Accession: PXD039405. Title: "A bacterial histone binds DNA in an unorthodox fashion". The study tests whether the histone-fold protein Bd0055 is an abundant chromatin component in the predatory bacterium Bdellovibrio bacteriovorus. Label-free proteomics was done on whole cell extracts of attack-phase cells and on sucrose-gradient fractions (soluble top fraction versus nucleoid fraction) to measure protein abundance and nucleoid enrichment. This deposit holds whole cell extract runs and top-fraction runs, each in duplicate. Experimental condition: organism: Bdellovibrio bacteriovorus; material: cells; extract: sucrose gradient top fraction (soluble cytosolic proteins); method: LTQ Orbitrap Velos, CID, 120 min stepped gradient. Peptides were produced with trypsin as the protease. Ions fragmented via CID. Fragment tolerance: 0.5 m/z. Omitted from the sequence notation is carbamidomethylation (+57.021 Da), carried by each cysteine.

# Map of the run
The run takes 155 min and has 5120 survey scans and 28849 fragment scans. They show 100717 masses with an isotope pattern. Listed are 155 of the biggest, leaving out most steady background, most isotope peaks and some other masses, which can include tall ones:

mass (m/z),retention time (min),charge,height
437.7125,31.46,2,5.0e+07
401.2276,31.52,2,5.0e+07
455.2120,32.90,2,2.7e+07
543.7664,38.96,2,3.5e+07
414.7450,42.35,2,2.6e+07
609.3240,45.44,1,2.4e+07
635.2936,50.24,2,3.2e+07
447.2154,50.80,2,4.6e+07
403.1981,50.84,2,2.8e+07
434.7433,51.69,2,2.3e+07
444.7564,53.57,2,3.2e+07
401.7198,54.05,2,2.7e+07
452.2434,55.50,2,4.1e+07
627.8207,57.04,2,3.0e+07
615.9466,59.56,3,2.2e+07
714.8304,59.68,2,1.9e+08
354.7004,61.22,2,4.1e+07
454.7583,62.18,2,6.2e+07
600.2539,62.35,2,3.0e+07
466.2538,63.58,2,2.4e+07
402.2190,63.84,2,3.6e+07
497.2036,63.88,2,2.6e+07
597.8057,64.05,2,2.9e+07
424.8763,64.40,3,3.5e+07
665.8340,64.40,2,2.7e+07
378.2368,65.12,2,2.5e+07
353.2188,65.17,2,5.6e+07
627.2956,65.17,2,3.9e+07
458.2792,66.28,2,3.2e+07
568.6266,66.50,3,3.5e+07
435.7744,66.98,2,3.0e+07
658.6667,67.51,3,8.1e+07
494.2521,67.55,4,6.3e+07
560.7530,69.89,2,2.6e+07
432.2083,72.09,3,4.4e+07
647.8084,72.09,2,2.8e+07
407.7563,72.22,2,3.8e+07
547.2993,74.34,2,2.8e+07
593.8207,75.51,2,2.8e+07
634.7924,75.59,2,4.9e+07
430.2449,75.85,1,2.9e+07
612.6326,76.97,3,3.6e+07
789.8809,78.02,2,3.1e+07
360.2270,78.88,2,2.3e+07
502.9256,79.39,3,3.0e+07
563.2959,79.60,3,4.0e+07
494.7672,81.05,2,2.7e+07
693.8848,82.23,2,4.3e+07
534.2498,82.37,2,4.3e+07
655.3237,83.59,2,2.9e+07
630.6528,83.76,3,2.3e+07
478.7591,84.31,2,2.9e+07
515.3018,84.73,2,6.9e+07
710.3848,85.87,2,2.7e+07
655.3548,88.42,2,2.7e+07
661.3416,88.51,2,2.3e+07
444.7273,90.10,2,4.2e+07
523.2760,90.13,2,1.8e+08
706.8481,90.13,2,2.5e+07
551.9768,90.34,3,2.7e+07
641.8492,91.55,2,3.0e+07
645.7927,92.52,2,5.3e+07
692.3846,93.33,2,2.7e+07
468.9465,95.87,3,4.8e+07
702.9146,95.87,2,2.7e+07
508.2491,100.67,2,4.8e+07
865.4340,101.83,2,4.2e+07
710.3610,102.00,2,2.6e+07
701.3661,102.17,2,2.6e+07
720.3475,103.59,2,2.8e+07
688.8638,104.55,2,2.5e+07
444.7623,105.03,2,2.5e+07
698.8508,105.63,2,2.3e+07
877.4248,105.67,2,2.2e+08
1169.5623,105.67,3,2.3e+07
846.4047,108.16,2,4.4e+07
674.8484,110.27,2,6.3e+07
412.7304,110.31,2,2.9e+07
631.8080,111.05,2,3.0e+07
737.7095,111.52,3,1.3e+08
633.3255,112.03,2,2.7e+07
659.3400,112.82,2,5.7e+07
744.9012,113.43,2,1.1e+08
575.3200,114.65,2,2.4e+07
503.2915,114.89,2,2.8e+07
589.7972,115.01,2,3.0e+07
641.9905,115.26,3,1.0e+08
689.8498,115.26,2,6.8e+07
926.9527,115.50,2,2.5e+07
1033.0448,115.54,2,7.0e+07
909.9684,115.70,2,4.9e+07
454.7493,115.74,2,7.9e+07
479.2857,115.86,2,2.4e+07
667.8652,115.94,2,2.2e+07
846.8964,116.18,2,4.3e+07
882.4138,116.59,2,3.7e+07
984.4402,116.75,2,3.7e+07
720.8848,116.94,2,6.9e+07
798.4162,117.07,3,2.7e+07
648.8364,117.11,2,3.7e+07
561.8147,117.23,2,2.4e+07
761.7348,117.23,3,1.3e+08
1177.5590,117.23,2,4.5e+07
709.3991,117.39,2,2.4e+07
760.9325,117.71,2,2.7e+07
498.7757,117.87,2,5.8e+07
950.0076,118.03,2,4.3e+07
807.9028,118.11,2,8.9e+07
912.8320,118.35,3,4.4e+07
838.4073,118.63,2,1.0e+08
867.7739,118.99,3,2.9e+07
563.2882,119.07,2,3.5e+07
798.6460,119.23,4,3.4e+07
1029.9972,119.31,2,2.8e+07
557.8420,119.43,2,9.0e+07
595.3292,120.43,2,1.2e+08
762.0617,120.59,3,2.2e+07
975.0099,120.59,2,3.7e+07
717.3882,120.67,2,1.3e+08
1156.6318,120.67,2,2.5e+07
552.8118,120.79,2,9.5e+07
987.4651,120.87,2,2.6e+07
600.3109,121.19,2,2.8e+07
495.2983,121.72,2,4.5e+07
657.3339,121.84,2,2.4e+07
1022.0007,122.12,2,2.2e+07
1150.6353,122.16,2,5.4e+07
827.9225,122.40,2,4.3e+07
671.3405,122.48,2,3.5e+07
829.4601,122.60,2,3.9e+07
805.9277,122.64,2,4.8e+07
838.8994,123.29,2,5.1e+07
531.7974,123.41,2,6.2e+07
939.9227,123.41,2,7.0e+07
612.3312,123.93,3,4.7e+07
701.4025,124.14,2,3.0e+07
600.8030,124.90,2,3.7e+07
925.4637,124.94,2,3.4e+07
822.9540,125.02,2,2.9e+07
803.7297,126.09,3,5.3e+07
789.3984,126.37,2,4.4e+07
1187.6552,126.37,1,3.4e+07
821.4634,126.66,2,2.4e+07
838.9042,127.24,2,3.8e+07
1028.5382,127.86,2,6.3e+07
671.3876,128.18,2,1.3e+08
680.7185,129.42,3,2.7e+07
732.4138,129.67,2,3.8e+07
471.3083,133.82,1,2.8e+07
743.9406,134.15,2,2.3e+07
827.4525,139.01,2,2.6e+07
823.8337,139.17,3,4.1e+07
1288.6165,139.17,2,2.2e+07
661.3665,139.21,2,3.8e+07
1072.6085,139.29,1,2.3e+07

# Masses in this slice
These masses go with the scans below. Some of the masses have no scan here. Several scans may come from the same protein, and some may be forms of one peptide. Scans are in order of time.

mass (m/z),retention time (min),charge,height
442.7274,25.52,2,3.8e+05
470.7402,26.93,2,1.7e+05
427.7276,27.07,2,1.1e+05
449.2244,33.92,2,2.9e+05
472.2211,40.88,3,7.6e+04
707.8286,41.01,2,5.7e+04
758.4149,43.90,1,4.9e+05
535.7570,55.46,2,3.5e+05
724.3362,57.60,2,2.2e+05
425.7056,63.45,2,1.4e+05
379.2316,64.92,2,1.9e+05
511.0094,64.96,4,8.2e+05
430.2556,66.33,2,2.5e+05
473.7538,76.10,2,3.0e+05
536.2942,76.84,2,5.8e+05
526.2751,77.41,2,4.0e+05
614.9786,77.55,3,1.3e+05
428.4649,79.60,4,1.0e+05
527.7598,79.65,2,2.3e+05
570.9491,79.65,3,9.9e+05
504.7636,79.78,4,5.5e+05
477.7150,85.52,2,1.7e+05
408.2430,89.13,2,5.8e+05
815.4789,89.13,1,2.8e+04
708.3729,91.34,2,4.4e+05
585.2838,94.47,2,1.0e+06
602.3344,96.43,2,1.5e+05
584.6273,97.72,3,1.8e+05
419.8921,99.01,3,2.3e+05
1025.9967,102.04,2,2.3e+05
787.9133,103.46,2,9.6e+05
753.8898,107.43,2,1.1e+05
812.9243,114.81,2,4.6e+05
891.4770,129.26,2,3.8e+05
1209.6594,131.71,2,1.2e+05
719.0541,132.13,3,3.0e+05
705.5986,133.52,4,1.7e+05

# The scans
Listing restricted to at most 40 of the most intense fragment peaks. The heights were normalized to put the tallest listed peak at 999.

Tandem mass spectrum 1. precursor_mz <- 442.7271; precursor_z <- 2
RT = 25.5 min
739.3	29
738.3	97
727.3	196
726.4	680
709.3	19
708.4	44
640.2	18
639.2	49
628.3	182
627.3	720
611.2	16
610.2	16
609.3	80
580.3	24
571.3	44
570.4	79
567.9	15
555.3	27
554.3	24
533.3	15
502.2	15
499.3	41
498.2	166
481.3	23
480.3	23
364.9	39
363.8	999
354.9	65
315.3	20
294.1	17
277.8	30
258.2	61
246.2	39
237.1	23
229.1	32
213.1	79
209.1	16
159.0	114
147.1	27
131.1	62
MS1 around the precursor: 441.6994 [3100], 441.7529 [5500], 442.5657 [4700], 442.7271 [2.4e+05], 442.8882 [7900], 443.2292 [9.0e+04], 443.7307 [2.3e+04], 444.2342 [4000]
Assigned peaks:
| m/z | ion |
|---|---|
| 131.1 | a2 |
| 147.1 | y1 |
| 159.0 | b2 |
| 229.1 | y2-17 |
| 246.2 | y2 |
| 258.2 | b3 |
| 363.8 | y6^2 |
| 480.3 | y4-18 |
| 481.3 | y4-17 |
| 498.2 | y4 |
| 499.3 | y4 isotope |
| 502.2 | b5 |
| 609.3 | y5-18 |
| 627.3 | y5 |
| 628.3 | y5 isotope |
| 639.2 | b6 |
| 640.2 | b6 isotope |
| 708.4 | y6-18 |
| 726.4 | y6 |
| 727.3 | y6 isotope |
| 738.3 | b7 |
| 739.3 | b7 isotope |
Likeliest peptide: SAVEDHVK
Probability: 99%

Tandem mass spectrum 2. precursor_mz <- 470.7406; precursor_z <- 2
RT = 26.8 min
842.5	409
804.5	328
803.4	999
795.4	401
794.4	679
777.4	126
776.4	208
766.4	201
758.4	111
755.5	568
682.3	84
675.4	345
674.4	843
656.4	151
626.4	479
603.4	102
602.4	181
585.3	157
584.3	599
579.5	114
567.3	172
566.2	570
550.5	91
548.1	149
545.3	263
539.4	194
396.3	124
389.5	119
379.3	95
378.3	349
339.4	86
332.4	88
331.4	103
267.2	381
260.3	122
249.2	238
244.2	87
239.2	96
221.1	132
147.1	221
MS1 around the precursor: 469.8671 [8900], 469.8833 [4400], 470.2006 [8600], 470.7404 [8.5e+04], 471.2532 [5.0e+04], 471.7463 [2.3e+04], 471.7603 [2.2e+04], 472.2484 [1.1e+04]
Assigned peaks:
| m/z | ion |
|---|---|
| 147.1 | y1 |
| 239.2 | a2 |
| 249.2 | b2-18 or b4^2 |
| 260.3 | y2 |
| 267.2 | b2 |
| 396.3 | b3 |
| 545.3 | y5 |
| 566.2 | b5-18 |
| 567.3 | b5-18 isotope |
| 584.3 | b5 |
| 585.3 | b5 isotope |
| 656.4 | y6-18 |
| 674.4 | y6 |
| 675.4 | y6 isotope |
| 766.4 | a7 |
| 776.4 | b7-18 |
| 777.4 | b7-18 isotope |
| 794.4 | b7 |
| 795.4 | b7 isotope |
| 803.4 | y7 |
| 804.5 | y7 isotope |
Likeliest peptide: HEETSPIK
Probability: 99%

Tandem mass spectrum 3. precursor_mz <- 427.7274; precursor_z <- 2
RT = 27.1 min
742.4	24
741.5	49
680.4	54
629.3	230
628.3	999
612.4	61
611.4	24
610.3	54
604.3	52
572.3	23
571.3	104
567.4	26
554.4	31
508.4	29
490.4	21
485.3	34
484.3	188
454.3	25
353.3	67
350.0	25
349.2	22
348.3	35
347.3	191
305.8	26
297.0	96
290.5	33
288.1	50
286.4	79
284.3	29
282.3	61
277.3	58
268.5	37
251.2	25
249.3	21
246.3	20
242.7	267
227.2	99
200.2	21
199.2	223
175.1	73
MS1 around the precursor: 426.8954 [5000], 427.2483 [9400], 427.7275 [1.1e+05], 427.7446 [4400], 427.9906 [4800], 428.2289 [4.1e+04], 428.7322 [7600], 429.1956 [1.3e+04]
Assigned peaks:
| m/z | ion |
|---|---|
| 175.1 | y1 |
| 199.2 | a2 |
| 227.2 | b2 |
| 242.7 | y4^2 |
| 284.3 | b3 |
| 347.3 | y3 |
| 353.3 | b4-18 |
| 484.3 | y4 |
| 485.3 | y4 isotope |
| 490.4 | b5-18 |
| 508.4 | b5 |
| 571.3 | y5 |
| 572.3 | y5 isotope |
| 610.3 | y6-18 |
| 628.3 | y6 |
| 629.3 | y6 isotope |
| 680.4 | b7 |
| 741.5 | y7 |
| 742.4 | y7 isotope |
Likeliest peptide: LLGSHGDR
Probability: 99%

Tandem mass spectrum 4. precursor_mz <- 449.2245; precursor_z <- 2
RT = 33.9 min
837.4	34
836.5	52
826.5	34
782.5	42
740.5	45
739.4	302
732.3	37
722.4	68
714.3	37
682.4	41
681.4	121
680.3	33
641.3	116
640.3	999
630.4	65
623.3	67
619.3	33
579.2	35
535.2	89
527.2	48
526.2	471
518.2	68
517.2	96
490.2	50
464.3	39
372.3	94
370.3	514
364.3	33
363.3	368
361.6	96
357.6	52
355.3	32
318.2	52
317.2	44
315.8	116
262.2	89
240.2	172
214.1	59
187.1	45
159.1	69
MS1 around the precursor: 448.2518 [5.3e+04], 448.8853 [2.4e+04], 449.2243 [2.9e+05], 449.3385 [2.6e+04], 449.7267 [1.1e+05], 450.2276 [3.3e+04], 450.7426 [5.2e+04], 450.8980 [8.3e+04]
Assigned peaks:
| m/z | ion |
|---|---|
| 159.1 | b2 |
| 240.2 | b3-18 |
| 262.2 | y2 |
| 355.3 | b4-17 |
| 363.3 | y3 |
| 364.3 | y3 isotope |
| 370.3 | y6^2 |
| 372.3 | b4 |
| 517.2 | b5-18 |
| 526.2 | y4 |
| 527.2 | y4 isotope |
| 535.2 | b5 |
| 619.3 | b6-17 |
| 623.3 | y5-17 |
| 640.3 | y5 |
| 641.3 | y5 isotope |
| 722.4 | y6-17 |
| 739.4 | y6 |
| 740.5 | y6 isotope |
| 826.5 | y7 |
Likeliest peptide: ASVNYTSR
Probability: 99%

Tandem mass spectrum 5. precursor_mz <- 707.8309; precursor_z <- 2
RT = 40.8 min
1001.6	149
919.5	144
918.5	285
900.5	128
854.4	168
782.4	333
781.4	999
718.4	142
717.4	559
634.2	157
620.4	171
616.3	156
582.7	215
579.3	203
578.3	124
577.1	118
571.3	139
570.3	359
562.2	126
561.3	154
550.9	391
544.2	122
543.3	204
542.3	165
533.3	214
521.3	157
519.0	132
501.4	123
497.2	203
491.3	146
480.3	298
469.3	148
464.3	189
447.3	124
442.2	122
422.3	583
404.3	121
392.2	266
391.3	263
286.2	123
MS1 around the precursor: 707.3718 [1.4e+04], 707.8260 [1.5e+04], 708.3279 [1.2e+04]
Assigned peaks:
| m/z | ion |
|---|---|
| 391.3 | y6^2 |
| 469.3 | a4 |
| 497.2 | b4 |
| 521.3 | y4 |
| 533.3 | y8^2 |
| 616.3 | b5-18 |
| 634.2 | b5 |
| 781.4 | y6 |
| 782.4 | y6 isotope |
| 918.5 | y7 |
| 919.5 | y7 isotope |
Likeliest peptide: SYVM[Oxidation]HPYQM[Oxidation]VK
Probability: 99%

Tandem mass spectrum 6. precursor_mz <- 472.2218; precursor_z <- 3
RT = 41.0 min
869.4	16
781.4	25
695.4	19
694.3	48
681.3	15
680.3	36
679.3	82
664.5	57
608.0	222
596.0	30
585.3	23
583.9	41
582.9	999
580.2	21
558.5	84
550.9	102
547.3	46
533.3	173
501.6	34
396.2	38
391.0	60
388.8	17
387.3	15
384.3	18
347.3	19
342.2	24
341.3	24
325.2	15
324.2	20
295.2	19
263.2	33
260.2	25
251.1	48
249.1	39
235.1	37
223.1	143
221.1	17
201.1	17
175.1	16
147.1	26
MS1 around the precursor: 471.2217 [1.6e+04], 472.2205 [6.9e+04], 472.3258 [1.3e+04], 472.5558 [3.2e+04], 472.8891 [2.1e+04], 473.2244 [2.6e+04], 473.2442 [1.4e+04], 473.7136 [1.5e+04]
Assigned peaks:
| m/z | ion |
|---|---|
| 147.1 | y1 |
| 223.1 | a2 |
| 251.1 | b2 |
| 533.3 | y8^2 |
| 582.9 | y9^2 |
| 585.3 | b9^2 |
| 664.5 | y10^2 |
| 781.4 | y6 |
Likeliest peptide: SYVM[Oxidation]HPYQM[Oxidation]VK
Probability: 99%

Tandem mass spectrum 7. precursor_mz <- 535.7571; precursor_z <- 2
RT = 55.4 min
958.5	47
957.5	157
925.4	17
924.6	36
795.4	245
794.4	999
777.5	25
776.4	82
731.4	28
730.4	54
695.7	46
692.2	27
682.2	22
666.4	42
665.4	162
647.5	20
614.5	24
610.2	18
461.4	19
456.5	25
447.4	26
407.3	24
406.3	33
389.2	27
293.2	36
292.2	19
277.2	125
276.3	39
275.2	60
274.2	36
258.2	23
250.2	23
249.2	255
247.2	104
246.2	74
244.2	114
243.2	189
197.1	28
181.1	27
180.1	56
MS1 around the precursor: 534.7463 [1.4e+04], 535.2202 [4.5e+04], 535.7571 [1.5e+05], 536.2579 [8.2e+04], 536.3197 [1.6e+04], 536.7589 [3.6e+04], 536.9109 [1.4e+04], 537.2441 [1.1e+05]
Assigned peaks:
| m/z | ion |
|---|---|
| 249.2 | a2 |
| 258.2 | y2-18 |
| 276.3 | y2 |
| 277.2 | b2 |
| 406.3 | b3 |
| 647.5 | y5-18 |
| 665.4 | y5 |
| 666.4 | y5 isotope |
| 682.2 | b5 |
| 776.4 | y6-18 |
| 794.4 | y6 |
| 795.4 | b6 |
| 924.6 | b7 |
| 925.4 | b7 isotope |
| 957.5 | y7 |
| 958.5 | y7 isotope |
Likeliest peptide: LYEM[Oxidation]EIEK
Probability: 99%

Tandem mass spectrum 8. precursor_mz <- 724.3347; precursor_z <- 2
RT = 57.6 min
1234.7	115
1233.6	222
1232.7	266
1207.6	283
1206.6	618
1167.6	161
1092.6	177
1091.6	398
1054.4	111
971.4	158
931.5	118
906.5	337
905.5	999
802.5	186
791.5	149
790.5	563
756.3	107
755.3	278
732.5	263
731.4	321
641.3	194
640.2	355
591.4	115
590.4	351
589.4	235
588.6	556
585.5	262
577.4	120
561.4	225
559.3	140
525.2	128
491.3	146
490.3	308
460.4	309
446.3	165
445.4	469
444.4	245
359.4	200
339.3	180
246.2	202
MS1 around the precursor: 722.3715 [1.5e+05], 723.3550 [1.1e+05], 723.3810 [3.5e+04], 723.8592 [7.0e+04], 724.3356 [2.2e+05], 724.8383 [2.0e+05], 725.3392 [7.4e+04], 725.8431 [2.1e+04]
Assigned peaks:
| m/z | ion |
|---|---|
| 246.2 | y2 |
| 339.3 | b3-18 |
| 359.4 | y3 |
| 460.4 | y4 |
| 525.2 | b5-18 |
| 561.4 | y5 |
| 755.3 | b7-18 |
| 790.5 | y7 |
| 791.5 | y7 isotope |
| 905.5 | y8 |
| 906.5 | y8 isotope |
| 971.4 | b9-17 |
| 1091.6 | y10 |
| 1092.6 | y10 isotope |
| 1206.6 | y11 |
| 1207.6 | y11 isotope |
Likeliest peptide: QLDGEDDNTTIAR
Probability: 99%

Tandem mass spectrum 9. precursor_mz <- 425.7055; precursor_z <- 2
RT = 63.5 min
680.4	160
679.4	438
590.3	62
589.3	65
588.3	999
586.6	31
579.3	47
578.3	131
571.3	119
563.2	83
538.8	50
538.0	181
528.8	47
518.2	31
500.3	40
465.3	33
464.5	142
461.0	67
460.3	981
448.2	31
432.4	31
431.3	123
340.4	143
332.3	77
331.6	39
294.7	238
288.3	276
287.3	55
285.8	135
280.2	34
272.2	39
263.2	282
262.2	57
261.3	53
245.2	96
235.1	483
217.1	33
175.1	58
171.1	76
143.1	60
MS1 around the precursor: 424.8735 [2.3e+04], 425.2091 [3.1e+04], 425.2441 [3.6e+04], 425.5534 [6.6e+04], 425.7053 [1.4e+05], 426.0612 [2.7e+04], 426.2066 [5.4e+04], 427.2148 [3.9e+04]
Assigned peaks:
| m/z | ion |
|---|---|
| 175.1 | y1 |
| 235.1 | a2 |
| 245.2 | b2-18 |
| 263.2 | b2 |
| 285.8 | y5-18^2 |
| 288.3 | y2 |
| 294.7 | y5^2 |
| 448.2 | b4 |
| 460.3 | y4 |
| 563.2 | b5 |
| 571.3 | y5-17 |
| 588.3 | y5 |
| 589.3 | y5 isotope |
Likeliest peptide: DFQGDLR
Probability: 80%

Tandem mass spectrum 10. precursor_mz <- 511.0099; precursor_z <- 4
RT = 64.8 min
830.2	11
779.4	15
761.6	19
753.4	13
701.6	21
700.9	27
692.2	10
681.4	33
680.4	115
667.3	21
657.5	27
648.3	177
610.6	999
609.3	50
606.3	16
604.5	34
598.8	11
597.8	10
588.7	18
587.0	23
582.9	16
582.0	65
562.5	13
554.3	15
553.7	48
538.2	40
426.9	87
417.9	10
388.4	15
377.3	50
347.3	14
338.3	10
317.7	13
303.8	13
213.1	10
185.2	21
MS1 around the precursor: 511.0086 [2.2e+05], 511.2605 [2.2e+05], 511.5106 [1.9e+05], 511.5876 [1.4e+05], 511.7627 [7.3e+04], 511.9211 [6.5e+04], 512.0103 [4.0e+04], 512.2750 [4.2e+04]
Assigned peaks: no ion series assigned
Likeliest peptide: no confident match

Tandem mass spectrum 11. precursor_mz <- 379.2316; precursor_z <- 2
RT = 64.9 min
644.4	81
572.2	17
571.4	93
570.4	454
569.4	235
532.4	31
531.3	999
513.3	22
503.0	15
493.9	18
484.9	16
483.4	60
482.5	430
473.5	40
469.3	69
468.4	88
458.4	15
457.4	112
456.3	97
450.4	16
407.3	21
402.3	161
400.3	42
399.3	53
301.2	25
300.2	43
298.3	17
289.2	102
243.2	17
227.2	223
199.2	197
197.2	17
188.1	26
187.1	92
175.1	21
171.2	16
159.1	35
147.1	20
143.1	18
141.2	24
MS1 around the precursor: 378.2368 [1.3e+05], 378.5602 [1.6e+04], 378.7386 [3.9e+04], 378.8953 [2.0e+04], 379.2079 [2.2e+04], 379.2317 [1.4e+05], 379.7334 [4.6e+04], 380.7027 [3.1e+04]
Assigned peaks:
| m/z | ion |
|---|---|
| 175.1 | y1 |
| 199.2 | a2 |
| 227.2 | b2 |
| 289.2 | y3 |
| 402.3 | y4 |
| 469.3 | b4 |
| 513.3 | y5-18 |
| 531.3 | y5 |
| 532.4 | y5 isotope |
| 644.4 | y6 |
Likeliest peptide: ILELGGR
Probability: 90%

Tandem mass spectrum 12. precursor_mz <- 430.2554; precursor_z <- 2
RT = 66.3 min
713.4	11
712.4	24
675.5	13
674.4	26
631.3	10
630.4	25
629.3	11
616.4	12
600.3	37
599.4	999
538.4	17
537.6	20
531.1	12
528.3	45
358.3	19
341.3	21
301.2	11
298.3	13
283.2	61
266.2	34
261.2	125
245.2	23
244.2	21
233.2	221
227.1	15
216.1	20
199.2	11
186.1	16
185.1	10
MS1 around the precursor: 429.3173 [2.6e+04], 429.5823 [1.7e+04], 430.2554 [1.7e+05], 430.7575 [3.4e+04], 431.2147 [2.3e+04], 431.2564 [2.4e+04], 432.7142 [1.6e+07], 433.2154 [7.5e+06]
Assigned peaks:
| m/z | ion |
|---|---|
| 233.2 | a2 |
| 244.2 | y2 |
| 261.2 | b2 |
| 528.3 | y5 |
| 599.4 | y6 |
| 600.3 | y6 isotope |
| 616.4 | b6 |
| 712.4 | y7 |
Likeliest peptide: FIAGNIPK
Probability: 98%

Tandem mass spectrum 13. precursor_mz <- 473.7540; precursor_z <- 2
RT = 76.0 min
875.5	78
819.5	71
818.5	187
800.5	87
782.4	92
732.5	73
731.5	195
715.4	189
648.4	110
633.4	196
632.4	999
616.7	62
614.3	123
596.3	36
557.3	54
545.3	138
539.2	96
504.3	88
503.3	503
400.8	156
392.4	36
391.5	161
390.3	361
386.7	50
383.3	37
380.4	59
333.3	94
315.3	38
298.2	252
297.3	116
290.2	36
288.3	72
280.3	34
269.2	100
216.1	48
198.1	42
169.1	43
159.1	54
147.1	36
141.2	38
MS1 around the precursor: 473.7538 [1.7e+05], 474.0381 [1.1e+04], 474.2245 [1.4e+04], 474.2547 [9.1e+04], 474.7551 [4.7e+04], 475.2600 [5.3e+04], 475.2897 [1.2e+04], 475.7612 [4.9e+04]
Assigned peaks:
| m/z | ion |
|---|---|
| 147.1 | y1 |
| 159.1 | immonium W |
| 198.1 | b3-18 |
| 216.1 | b3 |
| 297.3 | b4-18 |
| 333.3 | y2 |
| 390.3 | y3 |
| 400.8 | y7-18^2 |
| 503.3 | y4 |
| 504.3 | y4 isotope |
| 539.2 | b6-18 |
| 557.3 | b6 |
| 596.3 | b7-18 |
| 614.3 | b7 |
| 632.4 | y5 |
| 633.4 | y5 isotope |
| 731.5 | y6 |
| 732.5 | y6 isotope |
| 782.4 | b8-18 |
| 800.5 | b8 or y7-18 |
| 818.5 | y7 |
| 819.5 | y7 isotope |
| 875.5 | y8 |
Likeliest peptide: AGSVELGWK
Probability: 99%

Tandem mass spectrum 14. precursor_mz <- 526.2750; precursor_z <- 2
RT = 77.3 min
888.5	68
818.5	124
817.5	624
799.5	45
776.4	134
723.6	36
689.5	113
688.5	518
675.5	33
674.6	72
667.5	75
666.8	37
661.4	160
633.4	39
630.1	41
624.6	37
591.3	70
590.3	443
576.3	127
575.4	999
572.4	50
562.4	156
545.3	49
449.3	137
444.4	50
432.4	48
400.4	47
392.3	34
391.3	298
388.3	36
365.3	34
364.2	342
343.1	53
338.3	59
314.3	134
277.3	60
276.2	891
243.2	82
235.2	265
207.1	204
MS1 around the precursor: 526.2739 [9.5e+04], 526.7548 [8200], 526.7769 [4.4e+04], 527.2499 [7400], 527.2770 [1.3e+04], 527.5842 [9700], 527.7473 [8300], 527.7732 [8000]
Assigned peaks:
| m/z | ion |
|---|---|
| 207.1 | a2 |
| 235.2 | b2 |
| 276.2 | y2 |
| 364.2 | b3 |
| 365.3 | b3 isotope |
| 391.3 | y3 |
| 392.3 | y3 isotope |
| 444.4 | y4-18 |
| 449.3 | a4 |
| 562.4 | a5 |
| 572.4 | b5-18 |
| 575.4 | y5 |
| 576.3 | y5 isotope |
| 590.3 | b5 |
| 591.3 | b5 isotope |
| 633.4 | a6 |
| 661.4 | b6 |
| 688.5 | y6 |
| 689.5 | y6 isotope |
| 776.4 | b7 |
| 799.5 | y7-18 |
| 817.5 | y7 |
| 818.5 | y7 isotope |
| 888.5 | y8 |
Likeliest peptide: YAELLADTR
Probability: 99%

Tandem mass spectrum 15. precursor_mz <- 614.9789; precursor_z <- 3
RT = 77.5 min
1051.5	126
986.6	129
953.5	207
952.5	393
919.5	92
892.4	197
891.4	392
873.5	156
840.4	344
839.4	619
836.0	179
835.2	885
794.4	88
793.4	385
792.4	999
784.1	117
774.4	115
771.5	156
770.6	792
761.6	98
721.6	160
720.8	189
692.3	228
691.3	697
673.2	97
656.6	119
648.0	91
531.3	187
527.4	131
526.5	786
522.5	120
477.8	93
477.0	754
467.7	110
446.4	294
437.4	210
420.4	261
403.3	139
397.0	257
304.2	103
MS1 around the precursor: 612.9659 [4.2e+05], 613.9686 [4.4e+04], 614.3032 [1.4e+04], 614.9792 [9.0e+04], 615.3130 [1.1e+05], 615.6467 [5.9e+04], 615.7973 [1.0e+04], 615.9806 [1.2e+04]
Assigned peaks:
| m/z | ion |
|---|---|
| 304.2 | y2 |
| 397.0 | y6^2 |
| 403.3 | y3 |
| 420.4 | b8^2 |
| 446.4 | y7^2 |
| 477.0 | b9^2 |
| 526.5 | b10^2 |
| 531.3 | y4 |
| 648.0 | b12-18^2 |
| 691.3 | y5 |
| 692.3 | y5 isotope |
| 761.6 | b14-18^2 |
| 770.6 | b14^2 |
| 774.4 | y6-18 |
| 792.4 | y6 |
| 793.4 | y6 isotope |
| 835.2 | b15^2 |
| 839.4 | b8 |
| 840.4 | b8 isotope |
| 873.5 | y7-18 |
| 891.4 | y7 |
| 892.4 | y7 isotope |
| 952.5 | b9 |
| 953.5 | b9 isotope |
| 986.6 | y8-18 |
| 1051.5 | b10 |
Likeliest peptide: M[Oxidation]THIPSGVIVTCQVER
Probability: 99%

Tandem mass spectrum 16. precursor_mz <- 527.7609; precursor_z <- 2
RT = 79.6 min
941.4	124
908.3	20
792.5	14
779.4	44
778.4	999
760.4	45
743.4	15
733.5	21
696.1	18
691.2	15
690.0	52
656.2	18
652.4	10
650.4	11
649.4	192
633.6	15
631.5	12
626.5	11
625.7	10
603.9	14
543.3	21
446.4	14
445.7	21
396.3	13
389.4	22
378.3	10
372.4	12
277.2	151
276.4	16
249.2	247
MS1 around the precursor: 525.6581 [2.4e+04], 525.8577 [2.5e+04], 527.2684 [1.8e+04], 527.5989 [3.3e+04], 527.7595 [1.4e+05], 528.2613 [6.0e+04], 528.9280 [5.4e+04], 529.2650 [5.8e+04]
Against scan 7, this peptide measures about 15.99 Da lighter. Recurring here: scan 7's b2. Moved by the same mass: scan 7's b6 to 779.4, y5 to 649.4, y6 to 778.4, y7 to 941.4.
Assigned peaks:
| m/z | ion |
|---|---|
| 249.2 | a2 |
| 277.2 | b2 |
| 389.4 | y3 |
| 649.4 | y5 |
| 650.4 | y5 isotope |
| 760.4 | y6-18 |
| 778.4 | y6 |
| 779.4 | b6 |
| 941.4 | y7 |
Likeliest peptide: LYEMEIEK
Probability: 99%

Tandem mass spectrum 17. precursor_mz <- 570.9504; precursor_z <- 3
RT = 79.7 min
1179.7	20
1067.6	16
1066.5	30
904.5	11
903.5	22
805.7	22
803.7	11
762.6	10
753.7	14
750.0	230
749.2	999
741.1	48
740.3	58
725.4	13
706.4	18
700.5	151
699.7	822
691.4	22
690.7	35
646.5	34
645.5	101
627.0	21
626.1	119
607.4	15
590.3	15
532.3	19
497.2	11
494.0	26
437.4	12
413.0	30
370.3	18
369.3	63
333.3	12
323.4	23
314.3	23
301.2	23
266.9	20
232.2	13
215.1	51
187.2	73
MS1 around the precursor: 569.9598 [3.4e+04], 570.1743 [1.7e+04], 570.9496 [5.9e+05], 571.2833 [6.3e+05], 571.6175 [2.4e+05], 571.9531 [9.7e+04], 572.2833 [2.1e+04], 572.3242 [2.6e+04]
Assigned peaks:
| m/z | ion |
|---|---|
| 187.2 | a2 |
| 232.2 | y2 |
| 266.9 | y4^2 |
| 314.3 | b3 |
| 323.4 | y5^2 |
| 369.3 | y3 |
| 370.3 | y3 isotope |
| 532.3 | y4 |
| 626.1 | y10^2 |
| 645.5 | y5 |
| 646.5 | y5 isotope |
| 699.7 | y11^2 |
| 749.2 | y12^2 |
| 903.5 | b8 |
| 904.5 | b8 isotope |
| 1066.5 | b9 |
| 1067.6 | b9 isotope |
| 1179.7 | b10 |
Likeliest peptide: DVVFDRNGYLYHGR
Probability: 99%

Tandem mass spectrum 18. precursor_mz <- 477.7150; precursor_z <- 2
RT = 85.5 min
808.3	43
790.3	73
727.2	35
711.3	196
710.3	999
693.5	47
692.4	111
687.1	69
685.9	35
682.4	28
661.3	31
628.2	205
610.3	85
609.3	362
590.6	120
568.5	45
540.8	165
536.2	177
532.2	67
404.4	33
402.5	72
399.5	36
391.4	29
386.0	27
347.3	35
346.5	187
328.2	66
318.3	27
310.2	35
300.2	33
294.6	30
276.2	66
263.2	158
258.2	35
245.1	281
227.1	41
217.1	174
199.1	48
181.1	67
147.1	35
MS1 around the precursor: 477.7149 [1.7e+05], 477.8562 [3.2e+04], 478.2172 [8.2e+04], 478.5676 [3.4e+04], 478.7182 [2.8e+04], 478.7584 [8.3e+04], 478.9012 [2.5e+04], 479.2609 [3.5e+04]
Assigned peaks:
| m/z | ion |
|---|---|
| 147.1 | y1 |
| 217.1 | a2 |
| 227.1 | b2-18 |
| 245.1 | b2 |
| 258.2 | y2-18 |
| 276.2 | y2 |
| 328.2 | b3-18 |
| 609.3 | y4 |
| 610.3 | y4 isotope |
| 661.3 | b5-18 |
| 692.4 | y5-18 |
| 693.5 | y5-18 isotope |
| 710.3 | y5 |
| 711.3 | y5 isotope |
| 790.3 | b6-18 |
| 808.3 | b6 |
Likeliest peptide: DETFWEK
Probability: 95%

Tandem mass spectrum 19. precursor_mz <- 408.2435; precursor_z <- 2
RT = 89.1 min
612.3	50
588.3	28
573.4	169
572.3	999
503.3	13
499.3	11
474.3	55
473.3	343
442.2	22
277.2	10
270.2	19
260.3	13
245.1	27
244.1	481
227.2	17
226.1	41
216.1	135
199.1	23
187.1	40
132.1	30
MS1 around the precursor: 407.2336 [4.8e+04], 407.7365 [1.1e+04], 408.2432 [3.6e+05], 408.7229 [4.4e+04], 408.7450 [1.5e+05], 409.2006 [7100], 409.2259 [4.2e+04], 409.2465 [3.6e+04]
Assigned peaks:
| m/z | ion |
|---|---|
| 216.1 | a2 |
| 226.1 | b2-18 |
| 244.1 | b2 |
| 260.3 | y2 |
| 442.2 | b4 |
| 473.3 | y4 |
| 474.3 | y4 isotope |
| 572.3 | y5 |
| 573.4 | y5 isotope |
Likeliest peptide: GWVVNLK
Probability: 99%

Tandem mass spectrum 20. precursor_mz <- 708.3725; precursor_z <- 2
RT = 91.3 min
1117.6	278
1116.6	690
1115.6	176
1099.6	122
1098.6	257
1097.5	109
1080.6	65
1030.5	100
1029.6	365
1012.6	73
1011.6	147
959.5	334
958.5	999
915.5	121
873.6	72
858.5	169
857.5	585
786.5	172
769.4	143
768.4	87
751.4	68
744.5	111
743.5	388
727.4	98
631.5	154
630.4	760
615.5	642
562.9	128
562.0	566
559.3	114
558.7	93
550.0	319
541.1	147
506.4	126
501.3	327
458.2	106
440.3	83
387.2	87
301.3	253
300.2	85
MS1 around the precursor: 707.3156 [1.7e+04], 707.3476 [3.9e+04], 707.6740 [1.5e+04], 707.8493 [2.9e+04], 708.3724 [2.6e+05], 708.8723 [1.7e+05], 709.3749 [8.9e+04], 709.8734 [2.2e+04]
Assigned peaks:
| m/z | ion |
|---|---|
| 300.2 | b3 |
| 301.3 | y3 |
| 387.2 | b4 |
| 440.3 | b5-18 |
| 458.2 | b5 |
| 501.3 | y5 |
| 506.4 | y10-18^2 |
| 559.3 | b6 |
| 615.5 | y12^2 |
| 630.4 | y6 |
| 631.5 | y6 isotope |
| 743.5 | y7 |
| 744.5 | y7 isotope |
| 768.4 | b8-18 |
| 769.4 | b8-17 |
| 786.5 | b8 |
| 857.5 | y8 |
| 858.5 | y8 isotope |
| 915.5 | b9 |
| 958.5 | y9 |
| 959.5 | y9 isotope |
| 1011.6 | y10-18 |
| 1029.6 | y10 |
| 1030.5 | y10 isotope |
| 1097.5 | b11-18 |
| 1098.6 | b11-17 or y11-18 |
| 1115.6 | b11 |
| 1116.6 | y11 |
| 1117.6 | y11 isotope |
Likeliest peptide: GEISATNIESIGPK
Probability: 99%

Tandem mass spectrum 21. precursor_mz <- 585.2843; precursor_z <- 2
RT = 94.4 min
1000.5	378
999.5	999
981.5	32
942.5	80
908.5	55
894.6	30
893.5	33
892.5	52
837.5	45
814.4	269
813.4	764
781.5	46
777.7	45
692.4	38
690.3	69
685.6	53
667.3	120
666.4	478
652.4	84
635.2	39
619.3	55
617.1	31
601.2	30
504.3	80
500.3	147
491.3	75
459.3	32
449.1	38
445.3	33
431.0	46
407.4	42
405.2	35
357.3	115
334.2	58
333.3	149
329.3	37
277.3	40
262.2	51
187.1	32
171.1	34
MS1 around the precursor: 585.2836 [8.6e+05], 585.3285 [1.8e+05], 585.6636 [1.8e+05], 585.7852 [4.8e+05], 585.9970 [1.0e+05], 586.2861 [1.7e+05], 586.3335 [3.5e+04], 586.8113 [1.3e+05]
Assigned peaks:
| m/z | ion |
|---|---|
| 171.1 | b2 |
| 262.2 | y2 |
| 329.3 | a4 |
| 333.3 | y3 |
| 357.3 | b4 |
| 407.4 | y7^2 |
| 500.3 | y9^2 |
| 504.3 | b5 |
| 619.3 | b6 |
| 666.4 | y6 |
| 667.3 | y6 isotope |
| 690.3 | b7 |
| 813.4 | y7 |
| 814.4 | y7 isotope |
| 837.5 | b8 |
| 908.5 | b9 |
| 942.5 | y8 |
| 981.5 | y9-18 |
| 999.5 | y9 |
| 1000.5 | y9 isotope |
Likeliest peptide: AVGEFDAFASR
Probability: 99%

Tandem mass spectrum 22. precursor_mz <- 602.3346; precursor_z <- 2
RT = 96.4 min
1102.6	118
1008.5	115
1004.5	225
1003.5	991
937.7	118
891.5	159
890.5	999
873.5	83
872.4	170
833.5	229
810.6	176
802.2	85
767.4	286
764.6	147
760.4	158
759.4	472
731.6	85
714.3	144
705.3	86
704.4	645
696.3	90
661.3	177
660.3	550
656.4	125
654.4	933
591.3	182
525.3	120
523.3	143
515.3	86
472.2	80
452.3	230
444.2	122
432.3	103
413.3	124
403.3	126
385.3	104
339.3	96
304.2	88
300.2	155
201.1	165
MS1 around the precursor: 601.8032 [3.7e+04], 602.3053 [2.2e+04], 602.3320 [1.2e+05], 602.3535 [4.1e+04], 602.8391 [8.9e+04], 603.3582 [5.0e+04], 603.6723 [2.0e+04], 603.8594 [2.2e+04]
Assigned peaks:
| m/z | ion |
|---|---|
| 201.1 | b2 |
| 304.2 | y2 |
| 385.3 | y3-18 |
| 403.3 | y3 |
| 472.2 | y4-18 or a5 |
| 591.3 | y5 |
| 696.3 | b7-18 |
| 704.4 | y6 |
| 705.3 | y6 isotope |
| 714.3 | b7 |
| 833.5 | y7 |
| 872.4 | y8-18 |
| 873.5 | y8-18 isotope |
| 890.5 | y8 |
| 891.5 | y8 isotope |
| 1003.5 | y9 |
| 1004.5 | y9 isotope |
| 1102.6 | y10 |
Likeliest peptide: TVIGEITSVER
Probability: 99%

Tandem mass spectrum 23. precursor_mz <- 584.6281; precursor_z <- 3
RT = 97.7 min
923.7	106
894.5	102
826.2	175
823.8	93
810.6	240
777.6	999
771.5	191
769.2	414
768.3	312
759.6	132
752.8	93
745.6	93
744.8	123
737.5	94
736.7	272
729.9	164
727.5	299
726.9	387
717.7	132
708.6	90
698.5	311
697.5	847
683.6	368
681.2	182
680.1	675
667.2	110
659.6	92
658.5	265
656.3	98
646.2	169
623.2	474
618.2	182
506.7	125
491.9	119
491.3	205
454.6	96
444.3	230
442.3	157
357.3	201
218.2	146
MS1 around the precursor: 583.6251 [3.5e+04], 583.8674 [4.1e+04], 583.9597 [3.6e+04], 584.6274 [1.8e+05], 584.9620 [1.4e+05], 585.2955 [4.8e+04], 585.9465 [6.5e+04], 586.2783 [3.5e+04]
Assigned peaks:
| m/z | ion |
|---|---|
| 218.2 | y2 |
| 444.3 | y4 |
| 454.6 | y8^2 |
| 491.3 | b8^2 |
| 618.2 | y10^2 |
| 658.5 | y6 |
| 659.6 | y6 isotope |
| 683.6 | y11^2 |
| 726.9 | y12^2 |
| 768.3 | b13^2 |
| 771.5 | y7 |
| 777.6 | y13^2 |
| 826.2 | y14^2 |
Likeliest peptide: TPTSMYYHLTIPEAK
Probability: 99%

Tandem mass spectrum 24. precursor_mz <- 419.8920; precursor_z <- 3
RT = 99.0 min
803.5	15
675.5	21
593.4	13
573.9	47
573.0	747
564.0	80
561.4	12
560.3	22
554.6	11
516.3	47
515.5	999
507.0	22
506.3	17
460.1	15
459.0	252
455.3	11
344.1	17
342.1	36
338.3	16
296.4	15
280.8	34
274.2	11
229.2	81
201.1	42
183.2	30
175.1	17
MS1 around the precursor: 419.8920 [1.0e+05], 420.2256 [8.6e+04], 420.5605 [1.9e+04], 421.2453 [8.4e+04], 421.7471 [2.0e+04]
Assigned peaks:
| m/z | ion |
|---|---|
| 201.1 | a2 |
| 229.2 | b2 |
| 280.8 | y4^2 |
| 342.1 | b3 |
| 455.3 | b4 |
| 459.0 | y7^2 |
| 515.5 | y8^2 |
| 560.3 | y4 |
| 564.0 | y9-18^2 |
| 573.0 | y9^2 |
| 675.5 | y5 |
| 803.5 | y6 |
Likeliest peptide: IDLLQDTFHR
Probability: 99%

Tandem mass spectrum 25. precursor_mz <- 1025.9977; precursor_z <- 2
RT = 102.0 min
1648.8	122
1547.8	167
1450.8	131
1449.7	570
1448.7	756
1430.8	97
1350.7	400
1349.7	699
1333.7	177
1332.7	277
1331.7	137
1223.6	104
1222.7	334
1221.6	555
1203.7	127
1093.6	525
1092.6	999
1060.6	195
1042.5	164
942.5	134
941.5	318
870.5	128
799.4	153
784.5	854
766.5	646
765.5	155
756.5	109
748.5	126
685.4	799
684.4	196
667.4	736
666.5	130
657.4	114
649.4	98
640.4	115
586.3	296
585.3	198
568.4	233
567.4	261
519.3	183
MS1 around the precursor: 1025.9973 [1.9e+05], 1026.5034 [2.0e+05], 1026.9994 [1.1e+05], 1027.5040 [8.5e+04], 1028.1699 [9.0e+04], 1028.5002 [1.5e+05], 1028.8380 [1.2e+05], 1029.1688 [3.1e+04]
Assigned peaks:
| m/z | ion |
|---|---|
| 519.3 | y5 |
| 585.3 | b6-18 |
| 586.3 | b6-17 |
| 666.5 | y12-18^2 |
| 684.4 | b7-18 |
| 748.5 | y7-17 |
| 765.5 | y7 |
| 941.5 | b9-18 |
| 1042.5 | b10-18 |
| 1060.6 | b10 |
| 1092.6 | y10 |
| 1093.6 | y10 isotope |
| 1203.7 | y11-18 |
| 1221.6 | y11 |
| 1222.7 | y11 isotope |
| 1331.7 | y12-18 |
| 1332.7 | y12-17 |
| 1333.7 | y12-17 isotope |
| 1349.7 | y12 |
| 1350.7 | y12 isotope |
| 1430.8 | y13-18 |
| 1448.7 | y13 |
| 1449.7 | y13 isotope |
| 1547.8 | y14 |
| 1648.8 | y15 |
Likeliest peptide: TETATVVQETPEFVDEGAK
Probability: 99%

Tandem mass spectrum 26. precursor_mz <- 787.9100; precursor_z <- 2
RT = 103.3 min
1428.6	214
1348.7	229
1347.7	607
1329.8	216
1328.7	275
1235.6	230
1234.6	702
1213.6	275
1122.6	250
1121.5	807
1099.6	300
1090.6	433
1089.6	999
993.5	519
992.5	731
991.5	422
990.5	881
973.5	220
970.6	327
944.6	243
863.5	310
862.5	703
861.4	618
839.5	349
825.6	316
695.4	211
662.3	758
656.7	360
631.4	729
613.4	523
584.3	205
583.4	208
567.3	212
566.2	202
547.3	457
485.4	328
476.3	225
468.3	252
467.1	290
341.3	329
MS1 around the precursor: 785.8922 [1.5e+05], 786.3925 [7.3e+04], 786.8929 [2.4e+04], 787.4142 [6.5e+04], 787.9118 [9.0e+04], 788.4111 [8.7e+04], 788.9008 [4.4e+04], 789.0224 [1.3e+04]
Assigned peaks:
| m/z | ion |
|---|---|
| 341.3 | b3 |
| 566.2 | b5-17 |
| 583.4 | b5 |
| 631.4 | y7 |
| 861.4 | y9 |
| 944.6 | b8 |
| 973.5 | a9 |
| 992.5 | y10 |
| 993.5 | y10 isotope |
| 1121.5 | y11 |
| 1122.6 | y11 isotope |
| 1234.6 | y12 |
| 1235.6 | y12 isotope |
| 1347.7 | y13 |
| 1348.7 | y13 isotope |
| 1428.6 | b14 |
Likeliest peptide: VQIIEMTEGEGAGIK
Probability: 99%

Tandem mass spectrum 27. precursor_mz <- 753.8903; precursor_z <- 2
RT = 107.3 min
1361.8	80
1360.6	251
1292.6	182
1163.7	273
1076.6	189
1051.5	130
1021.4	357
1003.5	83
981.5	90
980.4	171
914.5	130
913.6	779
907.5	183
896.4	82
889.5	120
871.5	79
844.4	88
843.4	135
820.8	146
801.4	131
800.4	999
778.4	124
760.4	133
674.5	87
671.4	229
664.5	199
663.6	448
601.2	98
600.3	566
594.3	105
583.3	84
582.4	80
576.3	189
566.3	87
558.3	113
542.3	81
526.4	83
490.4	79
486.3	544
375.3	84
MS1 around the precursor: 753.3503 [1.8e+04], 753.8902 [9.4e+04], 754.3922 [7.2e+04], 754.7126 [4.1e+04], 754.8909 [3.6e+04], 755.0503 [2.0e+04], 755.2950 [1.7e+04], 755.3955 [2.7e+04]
Assigned peaks:
| m/z | ion |
|---|---|
| 486.3 | y4 |
| 566.3 | a5 |
| 576.3 | b5-18 |
| 583.3 | y5-17 |
| 594.3 | b5 |
| 600.3 | y5 |
| 601.2 | y5 isotope |
| 760.4 | b7-18 |
| 778.4 | b7 |
| 800.4 | y7 |
| 801.4 | y7 isotope |
| 889.5 | b8-18 |
| 896.4 | y8-17 |
| 907.5 | b8 |
| 913.6 | y8 |
| 914.5 | y8 isotope |
| 1003.5 | b9-18 |
| 1021.4 | b9 |
| 1076.6 | y9 |
| 1163.7 | y10 |
| 1292.6 | y11 |
| 1360.6 | b12 |
| 1361.8 | b12 isotope |
Likeliest peptide: TLESYLAENPEIK
Probability: 99%

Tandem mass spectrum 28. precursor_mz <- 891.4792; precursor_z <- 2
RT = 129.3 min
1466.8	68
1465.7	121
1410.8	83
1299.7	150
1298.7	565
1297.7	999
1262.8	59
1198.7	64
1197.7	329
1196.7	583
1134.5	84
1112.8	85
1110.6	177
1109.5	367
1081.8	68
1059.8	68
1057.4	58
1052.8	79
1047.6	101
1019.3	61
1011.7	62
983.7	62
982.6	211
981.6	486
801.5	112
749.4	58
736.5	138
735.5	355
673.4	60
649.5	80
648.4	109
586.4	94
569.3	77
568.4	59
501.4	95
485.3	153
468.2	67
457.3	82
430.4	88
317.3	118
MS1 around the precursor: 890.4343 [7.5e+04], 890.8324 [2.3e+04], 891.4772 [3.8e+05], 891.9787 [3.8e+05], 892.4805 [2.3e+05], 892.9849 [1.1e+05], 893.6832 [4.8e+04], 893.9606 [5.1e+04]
Assigned peaks:
| m/z | ion |
|---|---|
| 317.3 | y3 |
| 430.4 | y4 |
| 457.3 | a5 |
| 468.2 | b5-17 |
| 485.3 | b5 |
| 501.4 | y5 |
| 568.4 | b6-18 |
| 569.3 | b6-17 |
| 586.4 | b6 |
| 648.4 | y6 |
| 673.4 | b7 |
| 735.5 | y7 |
| 736.5 | y7 isotope |
| 801.5 | b8 |
| 981.6 | y9 |
| 982.6 | y9 isotope |
| 1047.6 | b10 |
| 1109.5 | y10 |
| 1110.6 | y10 isotope |
| 1134.5 | b11 |
| 1196.7 | y11 |
| 1197.7 | y11 isotope |
| 1297.7 | y12 |
| 1298.7 | y12 isotope |
| 1410.8 | y13 |
| 1465.7 | b14 |
| 1466.8 | b14 isotope |
Likeliest peptide: AEGNITSQVFSFAIGIK
Probability: 99%

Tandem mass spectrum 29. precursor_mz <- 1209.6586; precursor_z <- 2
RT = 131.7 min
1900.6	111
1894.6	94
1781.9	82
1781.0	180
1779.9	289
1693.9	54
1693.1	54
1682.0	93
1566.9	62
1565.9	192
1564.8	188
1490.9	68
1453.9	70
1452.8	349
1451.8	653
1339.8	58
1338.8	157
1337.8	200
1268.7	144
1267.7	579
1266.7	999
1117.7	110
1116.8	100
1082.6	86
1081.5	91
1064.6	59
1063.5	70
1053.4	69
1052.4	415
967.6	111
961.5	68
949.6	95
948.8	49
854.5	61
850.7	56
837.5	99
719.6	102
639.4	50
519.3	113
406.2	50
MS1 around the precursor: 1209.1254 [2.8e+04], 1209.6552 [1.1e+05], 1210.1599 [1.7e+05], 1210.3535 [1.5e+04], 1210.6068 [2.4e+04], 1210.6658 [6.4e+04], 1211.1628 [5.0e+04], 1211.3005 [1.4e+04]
Assigned peaks:
| m/z | ion |
|---|---|
| 406.2 | y3 |
| 519.3 | y4 |
| 639.4 | b6 |
| 719.6 | y6 |
| 837.5 | b8-17 |
| 854.5 | b8 |
| 949.6 | b9-18 |
| 967.6 | b9 |
| 1052.4 | y19^2 |
| 1063.5 | b10-18 |
| 1081.5 | b10 |
| 1082.6 | y9 |
| 1116.8 | y20^2 |
| 1266.7 | y11 |
| 1267.7 | y11 isotope |
| 1337.8 | y12 |
| 1338.8 | y12 isotope |
| 1451.8 | y13 |
| 1452.8 | y13 isotope |
| 1564.8 | y14 |
| 1565.9 | y14 isotope |
| 1682.0 | b16-18 |
| 1693.1 | y15 |
| 1693.9 | y15 isotope |
| 1779.9 | y16 |
| 1781.0 | y16 isotope |
Likeliest peptide: VSEPIISQINAPSSYLTVLMQK
Probability: 99%

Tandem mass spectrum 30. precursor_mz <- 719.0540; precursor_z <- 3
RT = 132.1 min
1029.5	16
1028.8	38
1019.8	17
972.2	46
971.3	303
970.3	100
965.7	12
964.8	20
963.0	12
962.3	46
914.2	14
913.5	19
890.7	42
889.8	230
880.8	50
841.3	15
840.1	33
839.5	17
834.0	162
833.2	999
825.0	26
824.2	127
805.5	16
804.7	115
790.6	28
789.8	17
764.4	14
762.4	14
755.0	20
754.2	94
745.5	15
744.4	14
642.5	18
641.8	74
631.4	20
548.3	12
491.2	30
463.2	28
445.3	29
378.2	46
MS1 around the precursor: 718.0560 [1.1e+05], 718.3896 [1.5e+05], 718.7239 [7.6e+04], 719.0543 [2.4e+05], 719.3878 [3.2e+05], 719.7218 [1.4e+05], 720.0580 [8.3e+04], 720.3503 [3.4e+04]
Assigned peaks:
| m/z | ion |
|---|---|
| 378.2 | b3 |
| 463.2 | a4 |
| 491.2 | b4 |
| 754.2 | y13^2 |
| 804.7 | y14^2 |
| 824.2 | y15-18^2 |
| 833.2 | y15^2 |
| 889.8 | y16^2 |
| 962.3 | y17-18^2 |
| 971.3 | y17^2 |
| 1028.8 | y18^2 |
Likeliest peptide: VDYLGTIGTIVEISEAYRR
Probability: 90%

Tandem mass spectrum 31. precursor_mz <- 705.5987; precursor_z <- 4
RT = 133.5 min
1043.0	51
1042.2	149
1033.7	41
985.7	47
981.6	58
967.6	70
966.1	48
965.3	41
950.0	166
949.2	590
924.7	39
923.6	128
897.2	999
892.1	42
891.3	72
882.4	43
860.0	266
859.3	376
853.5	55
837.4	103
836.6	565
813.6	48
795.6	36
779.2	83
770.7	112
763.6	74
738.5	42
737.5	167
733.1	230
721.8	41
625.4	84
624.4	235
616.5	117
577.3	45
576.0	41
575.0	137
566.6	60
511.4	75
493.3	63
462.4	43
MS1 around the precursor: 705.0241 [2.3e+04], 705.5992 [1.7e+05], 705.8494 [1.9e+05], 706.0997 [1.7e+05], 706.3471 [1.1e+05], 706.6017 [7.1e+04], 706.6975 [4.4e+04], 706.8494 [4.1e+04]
Assigned peaks:
| m/z | ion |
|---|---|
| 462.4 | y7^2 |
| 493.3 | y4-18 |
| 511.4 | y4 |
| 575.0 | y9^2 |
| 616.5 | b11^2 |
| 624.4 | y5 |
| 625.4 | y5 isotope |
| 733.1 | b19^3 |
| 737.5 | y6 |
| 738.5 | y6 isotope |
| 770.7 | b20^3 |
| 779.2 | b14^2 |
| 836.6 | b15^2 |
| 859.3 | b22^3 |
| 897.2 | b23^3 |
| 923.6 | y7 |
| 924.7 | y7 isotope |
| 949.2 | b17^2 |
| 1042.2 | b18^2 |
Likeliest peptide: AEMHPWAGHDVPIDDPQWLLEHLL
Probability: 99%

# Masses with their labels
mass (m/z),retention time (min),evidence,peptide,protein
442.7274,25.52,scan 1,SAVEDHVK,Uncharacterized protein (Q6MR82)
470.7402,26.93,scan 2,HEETSPIK,"Hydrolase, alpha/beta fold family (Q6MKH5)"
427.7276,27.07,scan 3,LLGSHGDR,"Hydrolase, alpha/beta fold family (Q6MKH5)"
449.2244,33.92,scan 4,ASVNYTSR,Acyl-CoA thioester hydrolase (Q6MM21)
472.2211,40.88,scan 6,SYVM[Oxidation]HPYQM[Oxidation]VK,prfB
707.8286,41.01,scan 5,SYVM[Oxidation]HPYQM[Oxidation]VK,prfB
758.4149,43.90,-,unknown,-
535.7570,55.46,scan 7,LYEM[Oxidation]EIEK,prfB
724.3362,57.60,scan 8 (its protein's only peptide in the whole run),QLDGEDDNTTIAR,Uncharacterized protein (Q6MQI1) (rests on one peptide)
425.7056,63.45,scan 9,DFQGDLR (uncertain),"iucC, if the peptide is right"
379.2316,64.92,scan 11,ILELGGR,Uncharacterized protein (Q6MR82)
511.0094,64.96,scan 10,unknown,-
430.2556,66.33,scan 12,FIAGNIPK,"Hydrolase, alpha/beta fold family (Q6MKH5)"
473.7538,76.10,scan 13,AGSVELGWK,Uncharacterized protein (Q6MR82)
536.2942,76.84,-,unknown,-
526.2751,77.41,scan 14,YAELLADTR,Uncharacterized protein (Q6MR82)
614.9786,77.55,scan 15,M[Oxidation]THIPSGVIVTCQVER,prfB
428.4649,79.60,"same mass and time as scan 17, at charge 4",DVVFDRNGYLYHGR,rplR
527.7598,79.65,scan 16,LYEMEIEK,prfB
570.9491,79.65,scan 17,DVVFDRNGYLYHGR,rplR
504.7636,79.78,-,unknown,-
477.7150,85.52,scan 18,DETFWEK,"Hydrolase, alpha/beta fold family (Q6MKH5)"
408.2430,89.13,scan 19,GWVVNLK,Acyl-CoA thioester hydrolase (Q6MM21)
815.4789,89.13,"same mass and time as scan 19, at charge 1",GWVVNLK,Acyl-CoA thioester hydrolase (Q6MM21)
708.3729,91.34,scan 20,GEISATNIESIGPK,Uncharacterized protein (Q6MR82)
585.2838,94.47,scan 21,AVGEFDAFASR,prfB
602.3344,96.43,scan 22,TVIGEITSVER,Uncharacterized protein (Q6ML58)
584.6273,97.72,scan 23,TPTSMYYHLTIPEAK,Uncharacterized protein (Q6MR82)
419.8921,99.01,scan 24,IDLLQDTFHR,iucC
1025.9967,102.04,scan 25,TETATVVQETPEFVDEGAK,Uncharacterized protein (Q6MR82)
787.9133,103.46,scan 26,VQIIEMTEGEGAGIK,prfB
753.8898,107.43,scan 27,TLESYLAENPEIK,iucC
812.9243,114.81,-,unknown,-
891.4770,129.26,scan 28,AEGNITSQVFSFAIGIK,Uncharacterized protein (Q6ML58)
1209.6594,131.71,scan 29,VSEPIISQINAPSSYLTVLMQK,Uncharacterized protein (Q6MR82)
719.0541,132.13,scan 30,VDYLGTIGTIVEISEAYRR,motA
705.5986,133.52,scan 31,AEMHPWAGHDVPIDDPQWLLEHLL,"Hydrolase, alpha/beta fold family (Q6MKH5)"

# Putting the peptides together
- Scans 1, 11, 13, 14, 20, 23, 25 and 29: 8 peptides of Uncharacterized protein (Bd0214, Q6MR82). These scans cover residues 11-18, 36-66, 121-139, 197-210, 215-221, 223-231 and 233-247 of its 288 residues.
- Scans 2, 3, 12, 18 and 31: 5 peptides of Hydrolase, alpha/beta fold family (Bd2417, Q6MKH5). These scans cover residues 48-55, 119-126, 136-142, 198-205 and 223-246 of its 246 residues.
- Scans 4 and 19: 2 peptides of Acyl-CoA thioester hydrolase (Bd1827, Q6MM21). These scans cover residues 87-101 of its 172 residues.
- Scans 5, 6, 7, 15, 16, 21 and 26: 5 peptides of Peptide chain release factor 2 (prfB, Q6MMY2). These scans cover residues 14-24, 111-125, 211-226, 243-250 and 273-283 of its 321 residues.
- Scans 22 and 28: 2 peptides of Uncharacterized protein (Bd2162, Q6ML58). These scans cover residues 37-47 and 58-74 of its 131 residues.
- Scans 24 and 27: 2 peptides of Putative siderophore biosynthesis protein IucC (iucC, Q6MMQ2). These scans cover residues 513-525 and 533-542 of its 582 residues. Scan 9 may belong here too.